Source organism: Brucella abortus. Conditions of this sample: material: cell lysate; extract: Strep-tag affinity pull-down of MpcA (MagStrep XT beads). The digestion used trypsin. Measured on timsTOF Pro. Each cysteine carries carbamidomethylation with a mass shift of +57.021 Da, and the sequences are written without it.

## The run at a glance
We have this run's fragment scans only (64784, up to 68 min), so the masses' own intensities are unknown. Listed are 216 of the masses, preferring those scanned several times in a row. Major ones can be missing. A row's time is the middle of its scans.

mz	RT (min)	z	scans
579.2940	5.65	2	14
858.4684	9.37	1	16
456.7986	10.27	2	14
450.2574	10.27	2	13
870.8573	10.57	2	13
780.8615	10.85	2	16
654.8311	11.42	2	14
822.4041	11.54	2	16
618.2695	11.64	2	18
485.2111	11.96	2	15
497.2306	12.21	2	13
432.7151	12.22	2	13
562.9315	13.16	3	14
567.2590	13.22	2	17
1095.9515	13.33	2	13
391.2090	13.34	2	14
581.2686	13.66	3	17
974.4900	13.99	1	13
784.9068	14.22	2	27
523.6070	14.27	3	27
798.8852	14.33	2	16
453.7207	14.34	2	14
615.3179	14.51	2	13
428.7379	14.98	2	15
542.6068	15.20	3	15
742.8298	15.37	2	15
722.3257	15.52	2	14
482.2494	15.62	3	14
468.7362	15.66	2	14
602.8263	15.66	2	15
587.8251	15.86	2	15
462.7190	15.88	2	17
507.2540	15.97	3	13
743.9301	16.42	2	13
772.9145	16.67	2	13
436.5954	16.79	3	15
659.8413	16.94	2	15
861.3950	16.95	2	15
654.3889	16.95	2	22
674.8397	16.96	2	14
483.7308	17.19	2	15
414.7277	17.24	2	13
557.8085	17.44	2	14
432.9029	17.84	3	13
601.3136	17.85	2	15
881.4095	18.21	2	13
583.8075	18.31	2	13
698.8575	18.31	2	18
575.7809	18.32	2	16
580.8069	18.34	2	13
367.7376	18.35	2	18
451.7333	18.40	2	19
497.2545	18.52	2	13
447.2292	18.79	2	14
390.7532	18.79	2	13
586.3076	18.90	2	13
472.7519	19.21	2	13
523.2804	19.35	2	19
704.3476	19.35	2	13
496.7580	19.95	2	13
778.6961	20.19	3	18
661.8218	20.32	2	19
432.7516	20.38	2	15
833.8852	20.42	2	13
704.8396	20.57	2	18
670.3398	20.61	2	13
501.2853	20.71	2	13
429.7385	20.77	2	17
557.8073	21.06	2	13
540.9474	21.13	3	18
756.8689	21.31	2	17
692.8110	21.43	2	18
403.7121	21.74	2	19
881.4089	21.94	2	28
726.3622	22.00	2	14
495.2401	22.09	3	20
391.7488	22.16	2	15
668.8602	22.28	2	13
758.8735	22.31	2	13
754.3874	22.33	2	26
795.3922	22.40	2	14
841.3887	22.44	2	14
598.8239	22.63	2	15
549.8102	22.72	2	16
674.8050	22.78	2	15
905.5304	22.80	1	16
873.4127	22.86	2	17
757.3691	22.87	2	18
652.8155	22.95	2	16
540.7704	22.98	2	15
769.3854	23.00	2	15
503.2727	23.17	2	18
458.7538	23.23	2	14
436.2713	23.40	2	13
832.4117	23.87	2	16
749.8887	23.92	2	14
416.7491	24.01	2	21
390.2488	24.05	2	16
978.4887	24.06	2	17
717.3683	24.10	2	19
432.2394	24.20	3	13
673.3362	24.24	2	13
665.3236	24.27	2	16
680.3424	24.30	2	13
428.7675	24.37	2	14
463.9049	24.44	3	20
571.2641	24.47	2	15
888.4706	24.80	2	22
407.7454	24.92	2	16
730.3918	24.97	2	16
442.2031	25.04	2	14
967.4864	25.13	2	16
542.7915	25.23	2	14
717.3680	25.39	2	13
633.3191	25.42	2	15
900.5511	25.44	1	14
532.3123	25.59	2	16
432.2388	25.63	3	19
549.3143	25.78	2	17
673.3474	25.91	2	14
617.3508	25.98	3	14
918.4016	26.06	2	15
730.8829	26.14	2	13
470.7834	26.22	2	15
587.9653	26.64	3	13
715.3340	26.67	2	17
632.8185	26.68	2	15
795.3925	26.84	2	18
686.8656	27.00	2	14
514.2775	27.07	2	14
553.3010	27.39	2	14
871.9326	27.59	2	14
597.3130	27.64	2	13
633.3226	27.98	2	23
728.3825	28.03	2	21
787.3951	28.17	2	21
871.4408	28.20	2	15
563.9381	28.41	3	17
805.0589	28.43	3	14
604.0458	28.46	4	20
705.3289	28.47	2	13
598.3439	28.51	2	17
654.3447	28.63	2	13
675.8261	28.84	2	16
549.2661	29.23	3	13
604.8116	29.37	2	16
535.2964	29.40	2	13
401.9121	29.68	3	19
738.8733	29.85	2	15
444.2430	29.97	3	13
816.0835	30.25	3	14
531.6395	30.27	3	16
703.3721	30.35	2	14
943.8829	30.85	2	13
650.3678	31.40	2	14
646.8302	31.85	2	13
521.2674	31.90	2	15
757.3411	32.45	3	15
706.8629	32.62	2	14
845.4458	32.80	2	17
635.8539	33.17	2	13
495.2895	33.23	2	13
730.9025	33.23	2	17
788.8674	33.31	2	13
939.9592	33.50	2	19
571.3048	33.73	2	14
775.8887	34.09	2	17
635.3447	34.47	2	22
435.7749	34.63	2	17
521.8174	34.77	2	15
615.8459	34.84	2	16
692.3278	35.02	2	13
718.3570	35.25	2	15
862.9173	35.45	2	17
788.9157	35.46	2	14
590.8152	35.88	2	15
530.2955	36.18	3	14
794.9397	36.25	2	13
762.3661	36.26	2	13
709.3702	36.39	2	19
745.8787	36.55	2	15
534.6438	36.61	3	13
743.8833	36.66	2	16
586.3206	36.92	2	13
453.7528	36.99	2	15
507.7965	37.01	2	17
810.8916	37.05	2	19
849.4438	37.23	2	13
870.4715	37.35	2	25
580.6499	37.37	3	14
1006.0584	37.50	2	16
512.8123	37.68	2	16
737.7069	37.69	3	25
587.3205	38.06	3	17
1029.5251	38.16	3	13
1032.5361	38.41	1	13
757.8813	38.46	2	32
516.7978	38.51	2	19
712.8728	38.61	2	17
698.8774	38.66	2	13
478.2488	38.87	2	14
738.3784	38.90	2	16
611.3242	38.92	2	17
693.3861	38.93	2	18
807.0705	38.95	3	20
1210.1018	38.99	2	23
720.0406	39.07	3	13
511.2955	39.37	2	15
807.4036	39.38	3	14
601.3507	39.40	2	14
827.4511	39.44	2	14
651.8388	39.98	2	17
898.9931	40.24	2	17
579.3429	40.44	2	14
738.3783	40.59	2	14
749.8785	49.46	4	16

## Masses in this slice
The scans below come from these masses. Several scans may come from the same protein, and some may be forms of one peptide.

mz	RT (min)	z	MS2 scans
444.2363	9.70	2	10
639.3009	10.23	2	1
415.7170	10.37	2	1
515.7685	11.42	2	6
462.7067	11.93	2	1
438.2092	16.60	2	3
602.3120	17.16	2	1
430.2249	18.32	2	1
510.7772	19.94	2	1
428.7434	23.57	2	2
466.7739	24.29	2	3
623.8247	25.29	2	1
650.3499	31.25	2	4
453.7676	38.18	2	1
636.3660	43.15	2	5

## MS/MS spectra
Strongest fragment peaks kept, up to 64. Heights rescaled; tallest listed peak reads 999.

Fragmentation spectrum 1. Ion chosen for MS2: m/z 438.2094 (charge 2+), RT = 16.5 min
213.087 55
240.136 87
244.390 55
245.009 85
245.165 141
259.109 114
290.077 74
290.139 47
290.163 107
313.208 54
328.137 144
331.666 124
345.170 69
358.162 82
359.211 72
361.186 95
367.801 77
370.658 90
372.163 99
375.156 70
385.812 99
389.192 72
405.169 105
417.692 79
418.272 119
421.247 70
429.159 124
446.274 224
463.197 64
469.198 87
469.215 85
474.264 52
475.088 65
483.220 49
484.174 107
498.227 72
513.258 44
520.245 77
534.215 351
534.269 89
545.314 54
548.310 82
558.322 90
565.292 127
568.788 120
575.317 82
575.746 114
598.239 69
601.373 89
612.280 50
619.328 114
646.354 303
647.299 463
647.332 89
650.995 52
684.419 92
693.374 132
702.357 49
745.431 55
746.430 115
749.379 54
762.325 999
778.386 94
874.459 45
Best hit: IDIEDDR
Posterior probability: 95%
From: MIP18 family-like domain-containing protein (BruAb1_0944, Q57DH6)
Identified fragments: {"762.325": "y6", "647.299": "y5", "534.215": "y4", "405.169": "y3", "358.162": "internal DIE"}

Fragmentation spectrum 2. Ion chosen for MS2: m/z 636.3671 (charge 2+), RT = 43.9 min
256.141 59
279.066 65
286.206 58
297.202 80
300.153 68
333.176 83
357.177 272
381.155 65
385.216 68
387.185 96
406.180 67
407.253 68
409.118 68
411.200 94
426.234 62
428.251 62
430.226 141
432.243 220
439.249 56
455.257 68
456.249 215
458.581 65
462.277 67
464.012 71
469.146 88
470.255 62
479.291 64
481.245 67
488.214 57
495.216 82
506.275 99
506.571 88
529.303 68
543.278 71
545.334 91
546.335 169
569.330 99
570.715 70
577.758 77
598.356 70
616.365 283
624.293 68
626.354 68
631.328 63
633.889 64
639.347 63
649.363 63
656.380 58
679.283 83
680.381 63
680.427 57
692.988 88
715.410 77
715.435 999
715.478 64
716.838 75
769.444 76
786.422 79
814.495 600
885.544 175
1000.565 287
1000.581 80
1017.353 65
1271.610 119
Best hit: TGLDAVVALVDAK
Posterior probability: 99%
From: Cobalamin synthesis protein/P47K family protein (BruAb2_0247, Q579K0)
Identified fragments: {"715.435": "y7", "814.495": "y8", "1000.565": "y10", "616.365": "y6", "357.177": "internal GLDA", "432.243": "y4", "885.544": "y9", "387.185": "b4", "545.334": "y5", "333.176": "y3", "598.356": "y6-H2O", "300.153": "internal LDA"}

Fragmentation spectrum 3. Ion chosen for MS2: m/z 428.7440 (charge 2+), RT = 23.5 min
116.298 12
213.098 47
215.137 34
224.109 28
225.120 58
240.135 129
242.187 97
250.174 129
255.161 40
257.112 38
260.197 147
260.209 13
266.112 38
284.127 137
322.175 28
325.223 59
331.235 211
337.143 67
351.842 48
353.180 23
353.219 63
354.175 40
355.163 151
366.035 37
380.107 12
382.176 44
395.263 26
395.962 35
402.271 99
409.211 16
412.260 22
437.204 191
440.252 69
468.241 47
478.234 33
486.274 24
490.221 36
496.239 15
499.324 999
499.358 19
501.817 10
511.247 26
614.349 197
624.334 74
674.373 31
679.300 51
Best hit: ELDPAALK
Posterior probability: 99%
From: Cobalamin synthesis protein/P47K family protein (BruAb2_0247, Q579K0)
Identified fragments: {"499.324": "y5", "331.235": "y3", "614.349": "y6", "437.204": "b4-H2O", "355.163": "internal DPAA", "260.197": "y2", "240.135": "internal PAA", "402.271": "y4", "242.187": "y2-H2O", "353.219": "internal PAAL", "215.137": "a2"}

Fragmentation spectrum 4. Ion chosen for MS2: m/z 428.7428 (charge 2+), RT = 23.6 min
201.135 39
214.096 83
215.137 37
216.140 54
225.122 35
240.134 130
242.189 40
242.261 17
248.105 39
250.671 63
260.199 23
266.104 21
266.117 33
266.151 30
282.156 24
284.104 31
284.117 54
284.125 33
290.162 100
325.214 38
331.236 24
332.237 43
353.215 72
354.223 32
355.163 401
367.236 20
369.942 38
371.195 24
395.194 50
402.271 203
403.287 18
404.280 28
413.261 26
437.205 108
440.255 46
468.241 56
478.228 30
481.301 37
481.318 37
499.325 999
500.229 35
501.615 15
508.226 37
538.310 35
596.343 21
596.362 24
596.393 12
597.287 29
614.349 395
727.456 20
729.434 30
Same precursor as scan 3 and at about the same time. Shared peaks include that scan's y2, y3, y4, y5 and y6.
Best hit: ELDPAALK
Posterior probability: 99%
From: Cobalamin synthesis protein/P47K family protein (BruAb2_0247, Q579K0)
Identified fragments: {"499.325": "y5", "355.163": "internal DPAA", "614.349": "y6", "402.271": "y4", "240.134": "internal PAA", "437.205": "b4-H2O", "215.137": "a2", "225.122": "b2-H2O", "284.125": "internal DPA", "597.287": "b6", "331.236": "y3", "260.199": "y2", "596.343": "y6-H2O"}

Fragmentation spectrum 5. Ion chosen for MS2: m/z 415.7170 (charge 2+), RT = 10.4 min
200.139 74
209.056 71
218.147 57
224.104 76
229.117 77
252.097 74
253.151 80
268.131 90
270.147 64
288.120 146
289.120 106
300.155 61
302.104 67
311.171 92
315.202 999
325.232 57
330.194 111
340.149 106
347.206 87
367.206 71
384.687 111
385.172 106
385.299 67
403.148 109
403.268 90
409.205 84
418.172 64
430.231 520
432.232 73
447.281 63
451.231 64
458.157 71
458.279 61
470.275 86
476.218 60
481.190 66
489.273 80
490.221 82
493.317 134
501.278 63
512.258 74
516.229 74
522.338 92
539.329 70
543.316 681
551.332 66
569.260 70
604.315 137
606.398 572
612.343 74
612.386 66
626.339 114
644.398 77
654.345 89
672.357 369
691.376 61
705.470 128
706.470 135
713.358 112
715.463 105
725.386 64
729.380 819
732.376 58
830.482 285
Best hit: TGEIDPAK
Posterior probability: 99%
From: Cobalamin synthesis protein/P47K family protein (BruAb2_0247, Q579K0)
Identified fragments: {"315.202": "y3", "729.380": "y7", "543.316": "y5", "430.231": "y4", "672.357": "y6", "288.120": "b3", "654.345": "y6-H2O", "229.117": "internal ID", "200.139": "y2-H2O", "516.229": "b5", "300.155": "internal GEI", "218.147": "y2"}

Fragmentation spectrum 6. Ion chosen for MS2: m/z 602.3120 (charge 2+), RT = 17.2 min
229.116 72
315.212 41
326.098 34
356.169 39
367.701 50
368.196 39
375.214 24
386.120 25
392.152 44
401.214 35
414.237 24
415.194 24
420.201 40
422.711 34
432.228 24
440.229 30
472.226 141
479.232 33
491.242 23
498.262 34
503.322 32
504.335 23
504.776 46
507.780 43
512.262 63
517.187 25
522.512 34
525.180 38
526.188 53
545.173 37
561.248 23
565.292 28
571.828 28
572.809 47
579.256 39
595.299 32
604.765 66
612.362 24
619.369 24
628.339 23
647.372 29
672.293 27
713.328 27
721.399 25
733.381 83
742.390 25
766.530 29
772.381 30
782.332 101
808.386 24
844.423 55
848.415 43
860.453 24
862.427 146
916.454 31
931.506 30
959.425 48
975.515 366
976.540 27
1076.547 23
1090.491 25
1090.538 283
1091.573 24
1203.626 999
Against scan 1, this peptide measures about 328.21 Da heavier. Shifted by that mass: scan 1's y3 to 733.381 (y6 here), y4 to 862.427 (y7 here), y5 to 975.515 (y8 here), y6 to 1090.538 (y9 here).
Best hit: IDIEDDRTVK
Posterior probability: 99%
From: MIP18 family-like domain-containing protein (BruAb1_0944, Q57DH6)
Identified fragments: {"1203.626": "precursor", "975.515": "y8", "1090.538": "y9", "862.427": "y7", "733.381": "y6", "229.116": "b2", "844.423": "y7-H2O", "420.201": "b7-H2O 2+", "422.711": "y7-H2O 2+", "503.322": "y4"}

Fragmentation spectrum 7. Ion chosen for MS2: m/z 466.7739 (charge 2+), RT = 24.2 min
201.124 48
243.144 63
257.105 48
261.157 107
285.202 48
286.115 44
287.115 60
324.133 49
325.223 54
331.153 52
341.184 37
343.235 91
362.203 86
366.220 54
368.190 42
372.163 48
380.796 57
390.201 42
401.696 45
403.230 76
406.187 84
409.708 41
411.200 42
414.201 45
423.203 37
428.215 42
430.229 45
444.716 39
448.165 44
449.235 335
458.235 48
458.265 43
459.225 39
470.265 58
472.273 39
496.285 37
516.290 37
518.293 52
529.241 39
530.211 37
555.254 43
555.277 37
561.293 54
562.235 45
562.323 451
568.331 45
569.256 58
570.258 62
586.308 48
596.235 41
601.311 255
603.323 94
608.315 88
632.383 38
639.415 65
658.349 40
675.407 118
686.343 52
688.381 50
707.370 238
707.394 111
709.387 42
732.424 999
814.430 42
Best hit: SLGIISTNK
Posterior probability: 99%
From: Dihydrodipicolinate synthase family protein (BruAb2_0795, Q577J6)
Identified fragments: {"732.424": "y7", "562.323": "y5", "449.235": "y4", "675.407": "y6", "261.157": "y2", "362.203": "y3", "243.144": "y2-H2O", "201.124": "b2", "458.265": "precursor-NH3 2+"}

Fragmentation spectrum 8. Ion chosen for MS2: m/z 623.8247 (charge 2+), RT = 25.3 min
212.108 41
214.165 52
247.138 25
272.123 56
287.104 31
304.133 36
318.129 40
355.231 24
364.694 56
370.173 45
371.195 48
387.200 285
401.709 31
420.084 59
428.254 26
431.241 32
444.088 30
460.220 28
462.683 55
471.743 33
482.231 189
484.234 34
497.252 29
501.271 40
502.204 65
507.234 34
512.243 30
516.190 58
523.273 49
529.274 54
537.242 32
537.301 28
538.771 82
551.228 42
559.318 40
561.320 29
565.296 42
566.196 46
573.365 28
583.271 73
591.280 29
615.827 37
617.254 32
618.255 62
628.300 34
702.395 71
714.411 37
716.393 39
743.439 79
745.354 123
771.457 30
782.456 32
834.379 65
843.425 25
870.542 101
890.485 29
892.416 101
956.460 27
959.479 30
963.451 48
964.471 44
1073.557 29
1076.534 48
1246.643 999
Best hit: GIIAFKDDPDR
Posterior probability: 99%
From: Cobalamin synthesis protein/P47K family protein (BruAb2_0247, Q579K0)
Identified fragments: {"1246.643": "precursor", "387.200": "y3", "482.231": "y8 2+", "745.354": "y6", "892.416": "y7", "538.771": "y9 2+", "963.451": "y8", "1076.534": "y9", "370.173": "y3-NH3", "617.254": "y5", "843.425": "b8-NH3", "355.231": "b4"}

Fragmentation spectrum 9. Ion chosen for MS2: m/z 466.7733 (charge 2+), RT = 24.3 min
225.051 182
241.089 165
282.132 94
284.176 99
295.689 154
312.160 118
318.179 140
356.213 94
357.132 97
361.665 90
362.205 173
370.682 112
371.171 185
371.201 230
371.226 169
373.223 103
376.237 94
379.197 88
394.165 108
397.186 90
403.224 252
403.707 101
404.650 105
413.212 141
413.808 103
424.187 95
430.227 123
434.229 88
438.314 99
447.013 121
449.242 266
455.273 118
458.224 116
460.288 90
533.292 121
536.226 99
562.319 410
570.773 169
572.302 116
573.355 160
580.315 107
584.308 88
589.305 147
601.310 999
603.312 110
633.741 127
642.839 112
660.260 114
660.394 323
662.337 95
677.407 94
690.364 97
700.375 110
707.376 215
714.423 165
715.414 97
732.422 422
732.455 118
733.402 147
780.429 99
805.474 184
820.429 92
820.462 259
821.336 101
Same precursor as scan 7 and at about the same time. The peaks in common include scan 7's y3, y4, y5 and y7.
Best hit: SLGIISTNK
Posterior probability: 99%
From: Dihydrodipicolinate synthase family protein (BruAb2_0795, Q577J6)
Identified fragments: {"732.422": "y7", "562.319": "y5", "449.242": "y4", "362.205": "y3", "371.226": "b4", "714.423": "y7-H2O"}

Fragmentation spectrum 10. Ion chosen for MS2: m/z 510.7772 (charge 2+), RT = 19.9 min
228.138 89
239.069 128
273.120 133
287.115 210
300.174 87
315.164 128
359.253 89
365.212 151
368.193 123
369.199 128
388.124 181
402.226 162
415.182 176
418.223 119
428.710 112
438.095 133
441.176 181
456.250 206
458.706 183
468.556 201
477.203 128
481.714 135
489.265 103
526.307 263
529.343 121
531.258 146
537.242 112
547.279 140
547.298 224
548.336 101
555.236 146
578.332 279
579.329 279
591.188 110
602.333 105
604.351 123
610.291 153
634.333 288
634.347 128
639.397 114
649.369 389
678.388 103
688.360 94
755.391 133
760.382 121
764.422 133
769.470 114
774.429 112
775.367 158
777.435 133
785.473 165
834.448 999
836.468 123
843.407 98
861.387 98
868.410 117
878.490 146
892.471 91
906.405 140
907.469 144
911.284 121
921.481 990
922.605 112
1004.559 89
Best hit: VSGGAAGVGAFK
Posterior probability: 99%
From: Dihydrodipicolinate synthase family protein (BruAb2_0795, Q577J6)
Identified fragments: {"834.448": "y10", "921.481": "y11", "649.369": "y7", "578.332": "y6", "273.120": "internal SGGA", "777.435": "y9"}

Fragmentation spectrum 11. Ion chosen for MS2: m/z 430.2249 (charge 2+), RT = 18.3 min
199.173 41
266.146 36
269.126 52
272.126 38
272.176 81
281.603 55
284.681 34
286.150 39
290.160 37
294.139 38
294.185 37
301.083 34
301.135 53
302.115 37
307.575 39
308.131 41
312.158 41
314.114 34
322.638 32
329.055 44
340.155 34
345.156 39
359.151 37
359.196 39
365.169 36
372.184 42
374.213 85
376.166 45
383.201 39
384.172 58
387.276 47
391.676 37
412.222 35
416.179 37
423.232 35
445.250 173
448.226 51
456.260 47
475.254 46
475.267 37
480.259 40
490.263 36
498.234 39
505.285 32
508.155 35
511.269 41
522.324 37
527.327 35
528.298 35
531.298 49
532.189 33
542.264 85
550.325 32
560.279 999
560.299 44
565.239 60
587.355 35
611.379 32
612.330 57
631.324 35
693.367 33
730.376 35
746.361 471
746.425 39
Best hit: LWDAAQR
Posterior probability: 98%
From: Dihydrodipicolinate synthase family protein (BruAb2_0795, Q577J6)
Identified fragments: {"560.279": "y5", "746.361": "y6", "445.250": "y4", "374.213": "y3", "542.264": "y5-H2O", "272.176": "a2", "286.150": "y2-NH3", "272.126": "y5-NH3 2+", "302.115": "internal WD", "365.169": "y6-NH3 2+"}

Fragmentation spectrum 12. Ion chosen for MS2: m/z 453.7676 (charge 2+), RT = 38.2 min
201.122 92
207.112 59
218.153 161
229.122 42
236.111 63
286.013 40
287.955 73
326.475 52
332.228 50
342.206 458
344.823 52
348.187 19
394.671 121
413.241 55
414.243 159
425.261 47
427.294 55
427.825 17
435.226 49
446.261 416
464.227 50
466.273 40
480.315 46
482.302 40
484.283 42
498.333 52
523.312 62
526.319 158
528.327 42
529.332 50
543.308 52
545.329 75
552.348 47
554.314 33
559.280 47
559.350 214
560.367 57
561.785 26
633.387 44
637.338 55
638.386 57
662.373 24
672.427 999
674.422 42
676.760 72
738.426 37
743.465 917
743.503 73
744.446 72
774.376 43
Best hit: YALLDLAK
Posterior probability: 99%
From: Dihydrodipicolinate synthase family protein (BruAb2_0795, Q577J6)
Identified fragments: {"672.427": "y6", "743.465": "y7", "446.261": "y4", "559.350": "y5", "218.153": "y2", "201.122": "y2-NH3", "207.112": "a2", "413.241": "internal ALLD", "348.187": "b3"}

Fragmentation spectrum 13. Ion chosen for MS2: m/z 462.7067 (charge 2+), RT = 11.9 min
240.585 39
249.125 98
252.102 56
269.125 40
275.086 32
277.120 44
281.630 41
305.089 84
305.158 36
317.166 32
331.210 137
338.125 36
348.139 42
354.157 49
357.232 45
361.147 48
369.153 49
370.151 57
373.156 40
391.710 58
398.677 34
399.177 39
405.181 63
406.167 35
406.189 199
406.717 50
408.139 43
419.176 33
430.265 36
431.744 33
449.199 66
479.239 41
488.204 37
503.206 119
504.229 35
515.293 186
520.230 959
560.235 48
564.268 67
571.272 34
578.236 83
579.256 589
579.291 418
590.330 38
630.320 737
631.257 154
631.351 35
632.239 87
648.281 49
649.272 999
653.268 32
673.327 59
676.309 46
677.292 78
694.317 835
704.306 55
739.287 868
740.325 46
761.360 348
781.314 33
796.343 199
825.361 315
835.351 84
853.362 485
Best hit: AGFENCRA
Posterior probability: 99%
From: Cobalamin synthesis protein/P47K family protein (BruAb2_0247, Q579K0)
Identified fragments: {"649.272": "y5", "520.230": "y4", "853.362": "y7", "406.189": "y3", "796.343": "y6", "631.257": "y5-H2O", "503.206": "y4-NH3", "632.239": "y5-NH3", "835.351": "b7", "405.181": "b4", "252.102": "y4-NH3 2+", "398.677": "y6 2+"}

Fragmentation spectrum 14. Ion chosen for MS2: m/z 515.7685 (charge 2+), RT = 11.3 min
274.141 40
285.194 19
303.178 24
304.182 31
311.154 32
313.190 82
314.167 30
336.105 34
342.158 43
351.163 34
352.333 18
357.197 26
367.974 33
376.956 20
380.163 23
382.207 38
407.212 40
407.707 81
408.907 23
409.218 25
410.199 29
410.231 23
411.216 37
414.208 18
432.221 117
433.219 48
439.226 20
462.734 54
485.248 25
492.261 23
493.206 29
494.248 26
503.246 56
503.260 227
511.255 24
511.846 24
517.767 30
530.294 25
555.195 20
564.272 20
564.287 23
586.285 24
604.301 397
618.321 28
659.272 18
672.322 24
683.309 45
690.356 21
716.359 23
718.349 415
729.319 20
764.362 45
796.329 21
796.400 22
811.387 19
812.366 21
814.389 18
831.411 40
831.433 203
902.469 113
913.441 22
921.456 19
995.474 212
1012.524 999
Best hit: QALNTAEAGR
Posterior probability: 99%
From: Dihydrodipicolinate synthase family protein (BruAb2_0795, Q577J6)
Identified fragments: {"718.349": "y7", "604.301": "y6", "503.260": "y5", "831.433": "y8", "432.221": "y4", "902.469": "y9", "313.190": "b3", "407.707": "y8-NH3 2+", "407.212": "y8-H2O 2+", "351.163": "y7-NH3 2+", "409.218": "b4-H2O", "485.248": "y5-H2O", "303.178": "y3", "511.255": "b5-NH3", "285.194": "a3", "414.208": "y4-H2O"}

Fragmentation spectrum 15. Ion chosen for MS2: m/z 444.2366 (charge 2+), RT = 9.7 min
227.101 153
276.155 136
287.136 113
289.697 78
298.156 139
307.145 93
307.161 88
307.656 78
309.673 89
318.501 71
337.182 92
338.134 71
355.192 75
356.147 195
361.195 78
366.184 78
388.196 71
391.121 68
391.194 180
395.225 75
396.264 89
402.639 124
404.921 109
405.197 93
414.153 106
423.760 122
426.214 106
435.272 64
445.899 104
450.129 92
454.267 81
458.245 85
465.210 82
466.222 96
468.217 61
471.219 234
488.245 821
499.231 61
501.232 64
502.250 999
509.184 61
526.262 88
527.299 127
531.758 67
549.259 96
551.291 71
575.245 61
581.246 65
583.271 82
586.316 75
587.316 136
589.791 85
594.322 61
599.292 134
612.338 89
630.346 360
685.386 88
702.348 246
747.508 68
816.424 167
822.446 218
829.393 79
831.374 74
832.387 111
Best hit: AWKPEEK
Posterior probability: 99%
From: Cobalamin synthesis protein/P47K family protein (BruAb2_0247, Q579K0)
Identified fragments: {"502.250": "y4", "630.346": "y5", "356.147": "internal PEE", "816.424": "y6", "276.155": "y2", "405.197": "y3", "612.338": "y5-H2O", "307.161": "y5-NH3 2+", "338.134": "internal PEE-H2O"}

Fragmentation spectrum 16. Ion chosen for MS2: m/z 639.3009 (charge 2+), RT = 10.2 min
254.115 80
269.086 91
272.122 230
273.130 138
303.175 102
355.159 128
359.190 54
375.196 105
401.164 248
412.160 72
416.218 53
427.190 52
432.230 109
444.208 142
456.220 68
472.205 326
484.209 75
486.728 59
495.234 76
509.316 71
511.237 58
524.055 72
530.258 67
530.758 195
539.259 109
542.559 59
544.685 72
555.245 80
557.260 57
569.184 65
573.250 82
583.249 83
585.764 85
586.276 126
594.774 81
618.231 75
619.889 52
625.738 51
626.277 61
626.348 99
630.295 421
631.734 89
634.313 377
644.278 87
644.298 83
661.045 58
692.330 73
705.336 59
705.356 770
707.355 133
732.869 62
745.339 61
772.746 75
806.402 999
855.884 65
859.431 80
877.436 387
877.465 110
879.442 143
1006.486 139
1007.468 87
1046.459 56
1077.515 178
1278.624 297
Best hit: AEAEATATTEAGR
Posterior probability: 99%
From: Cobalamin synthesis protein/P47K family protein (BruAb2_0247, Q579K0)
Identified fragments: {"806.402": "y8", "705.356": "y7", "630.295": "precursor-H2O 2+", "877.436": "y9", "634.313": "y6", "472.205": "b5", "401.164": "b4", "272.122": "b3", "530.758": "y11-NH3 2+", "1077.515": "y11", "444.208": "a5", "1006.486": "y10", "539.259": "y11 2+", "303.175": "y3", "644.298": "b7", "573.250": "b6", "594.774": "y12-H2O 2+", "254.115": "b3-H2O", "555.245": "b6-H2O", "859.431": "y9-H2O", "495.234": "y10-NH3 2+", "530.258": "y11-H2O 2+", "626.277": "b7-H2O", "745.339": "b8", "1046.459": "b11"}

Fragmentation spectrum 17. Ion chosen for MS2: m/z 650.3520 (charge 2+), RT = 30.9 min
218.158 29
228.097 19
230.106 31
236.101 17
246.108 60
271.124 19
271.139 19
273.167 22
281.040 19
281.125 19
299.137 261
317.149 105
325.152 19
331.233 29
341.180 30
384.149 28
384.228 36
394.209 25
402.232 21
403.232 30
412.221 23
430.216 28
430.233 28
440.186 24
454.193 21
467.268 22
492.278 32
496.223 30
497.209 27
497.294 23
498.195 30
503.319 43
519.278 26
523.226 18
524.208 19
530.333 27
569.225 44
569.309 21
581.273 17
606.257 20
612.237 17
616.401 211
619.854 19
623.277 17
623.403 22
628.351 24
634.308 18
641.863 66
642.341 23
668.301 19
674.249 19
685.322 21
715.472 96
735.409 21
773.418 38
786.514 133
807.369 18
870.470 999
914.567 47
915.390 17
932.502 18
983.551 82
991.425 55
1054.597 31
Best hit: SASAIPQDELLR
Posterior probability: 80%
From: MIP18 family-like domain-containing protein (BruAb1_0944, Q57DH6), if the peptide is right
Identified fragments: {"870.470": "y7", "299.137": "b4-H2O", "317.149": "b4", "983.551": "y8", "246.108": "b3", "773.418": "y6", "492.278": "y8 2+", "1054.597": "y9", "430.233": "b5", "530.333": "y4", "519.278": "y9-NH3 2+", "412.221": "b5-H2O", "228.097": "b3-H2O"}

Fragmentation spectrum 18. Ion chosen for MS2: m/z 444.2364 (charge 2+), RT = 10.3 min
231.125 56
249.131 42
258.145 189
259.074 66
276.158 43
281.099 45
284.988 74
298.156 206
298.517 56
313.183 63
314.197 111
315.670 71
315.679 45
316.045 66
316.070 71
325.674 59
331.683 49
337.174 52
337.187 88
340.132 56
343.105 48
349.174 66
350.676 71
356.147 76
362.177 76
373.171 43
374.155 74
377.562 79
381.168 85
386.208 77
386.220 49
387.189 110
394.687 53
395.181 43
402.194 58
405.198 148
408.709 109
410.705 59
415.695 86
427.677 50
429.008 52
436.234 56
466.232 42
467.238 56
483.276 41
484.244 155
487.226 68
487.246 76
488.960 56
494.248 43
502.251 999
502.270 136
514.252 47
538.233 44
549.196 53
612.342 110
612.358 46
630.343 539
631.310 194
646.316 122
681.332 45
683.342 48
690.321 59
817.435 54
Same precursor as scan 15. Shared peaks include that scan's y2, y3, y4 and y5.
Best hit: AWKPEEK
Posterior probability: 99%
From: Cobalamin synthesis protein/P47K family protein (BruAb2_0247, Q579K0)
Identified fragments: {"502.251": "y4", "630.343": "y5", "258.145": "y2-H2O", "484.244": "y4-H2O", "405.198": "y3", "387.189": "y3-H2O", "612.342": "y5-H2O", "408.709": "y6 2+", "356.147": "internal PEE", "362.177": "b6-H2O 2+", "386.220": "b3", "315.679": "y5 2+", "276.158": "y2", "483.276": "b4"}

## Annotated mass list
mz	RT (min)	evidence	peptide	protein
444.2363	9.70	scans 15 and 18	AWKPEEK	Cobalamin synthesis protein/P47K family protein (Q579K0)
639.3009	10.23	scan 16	AEAEATATTEAGR	Cobalamin synthesis protein/P47K family protein (Q579K0)
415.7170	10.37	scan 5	TGEIDPAK	Cobalamin synthesis protein/P47K family protein (Q579K0)
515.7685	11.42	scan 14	QALNTAEAGR	Dihydrodipicolinate synthase family protein (Q577J6)
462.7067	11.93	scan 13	AGFENCRA	Cobalamin synthesis protein/P47K family protein (Q579K0)
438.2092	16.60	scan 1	IDIEDDR	MIP18 family-like domain-containing protein (Q57DH6)
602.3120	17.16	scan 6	IDIEDDRTVK	MIP18 family-like domain-containing protein (Q57DH6)
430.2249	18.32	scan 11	LWDAAQR	Dihydrodipicolinate synthase family protein (Q577J6)
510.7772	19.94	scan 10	VSGGAAGVGAFK	Dihydrodipicolinate synthase family protein (Q577J6)
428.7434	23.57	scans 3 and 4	ELDPAALK	Cobalamin synthesis protein/P47K family protein (Q579K0)
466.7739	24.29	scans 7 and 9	SLGIISTNK	Dihydrodipicolinate synthase family protein (Q577J6)
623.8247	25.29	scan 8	GIIAFKDDPDR	Cobalamin synthesis protein/P47K family protein (Q579K0)
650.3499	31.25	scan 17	SASAIPQDELLR (uncertain)	MIP18 family-like domain-containing protein (Q57DH6), if the peptide is right
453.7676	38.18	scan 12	YALLDLAK	Dihydrodipicolinate synthase family protein (Q577J6)
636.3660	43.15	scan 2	TGLDAVVALVDAK	Cobalamin synthesis protein/P47K family protein (Q579K0)

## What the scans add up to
- Scans 1 and 6: 2 peptides of MIP18 family-like domain-containing protein (BruAb1_0944, Q57DH6). These scans cover residues 71-80 of its 139 residues. Scan 17 may belong here too.
- Scans 2, 3, 4, 5, 8, 13, 15, 16 and 18: 7 peptides of Cobalamin synthesis protein/P47K family protein (BruAb2_0247, Q579K0). These scans cover residues 2-14, 128-140, 292-299, 320-330, 347-353 and 364-379 of its 379 residues.
- Scans 7, 9, 10, 11, 12 and 14: 5 peptides of Dihydrodipicolinate synthase family protein (BruAb2_0795, Q577J6). These scans cover residues 174-181, 221-227, 254-265, 270-278 and 284-293 of its 305 residues.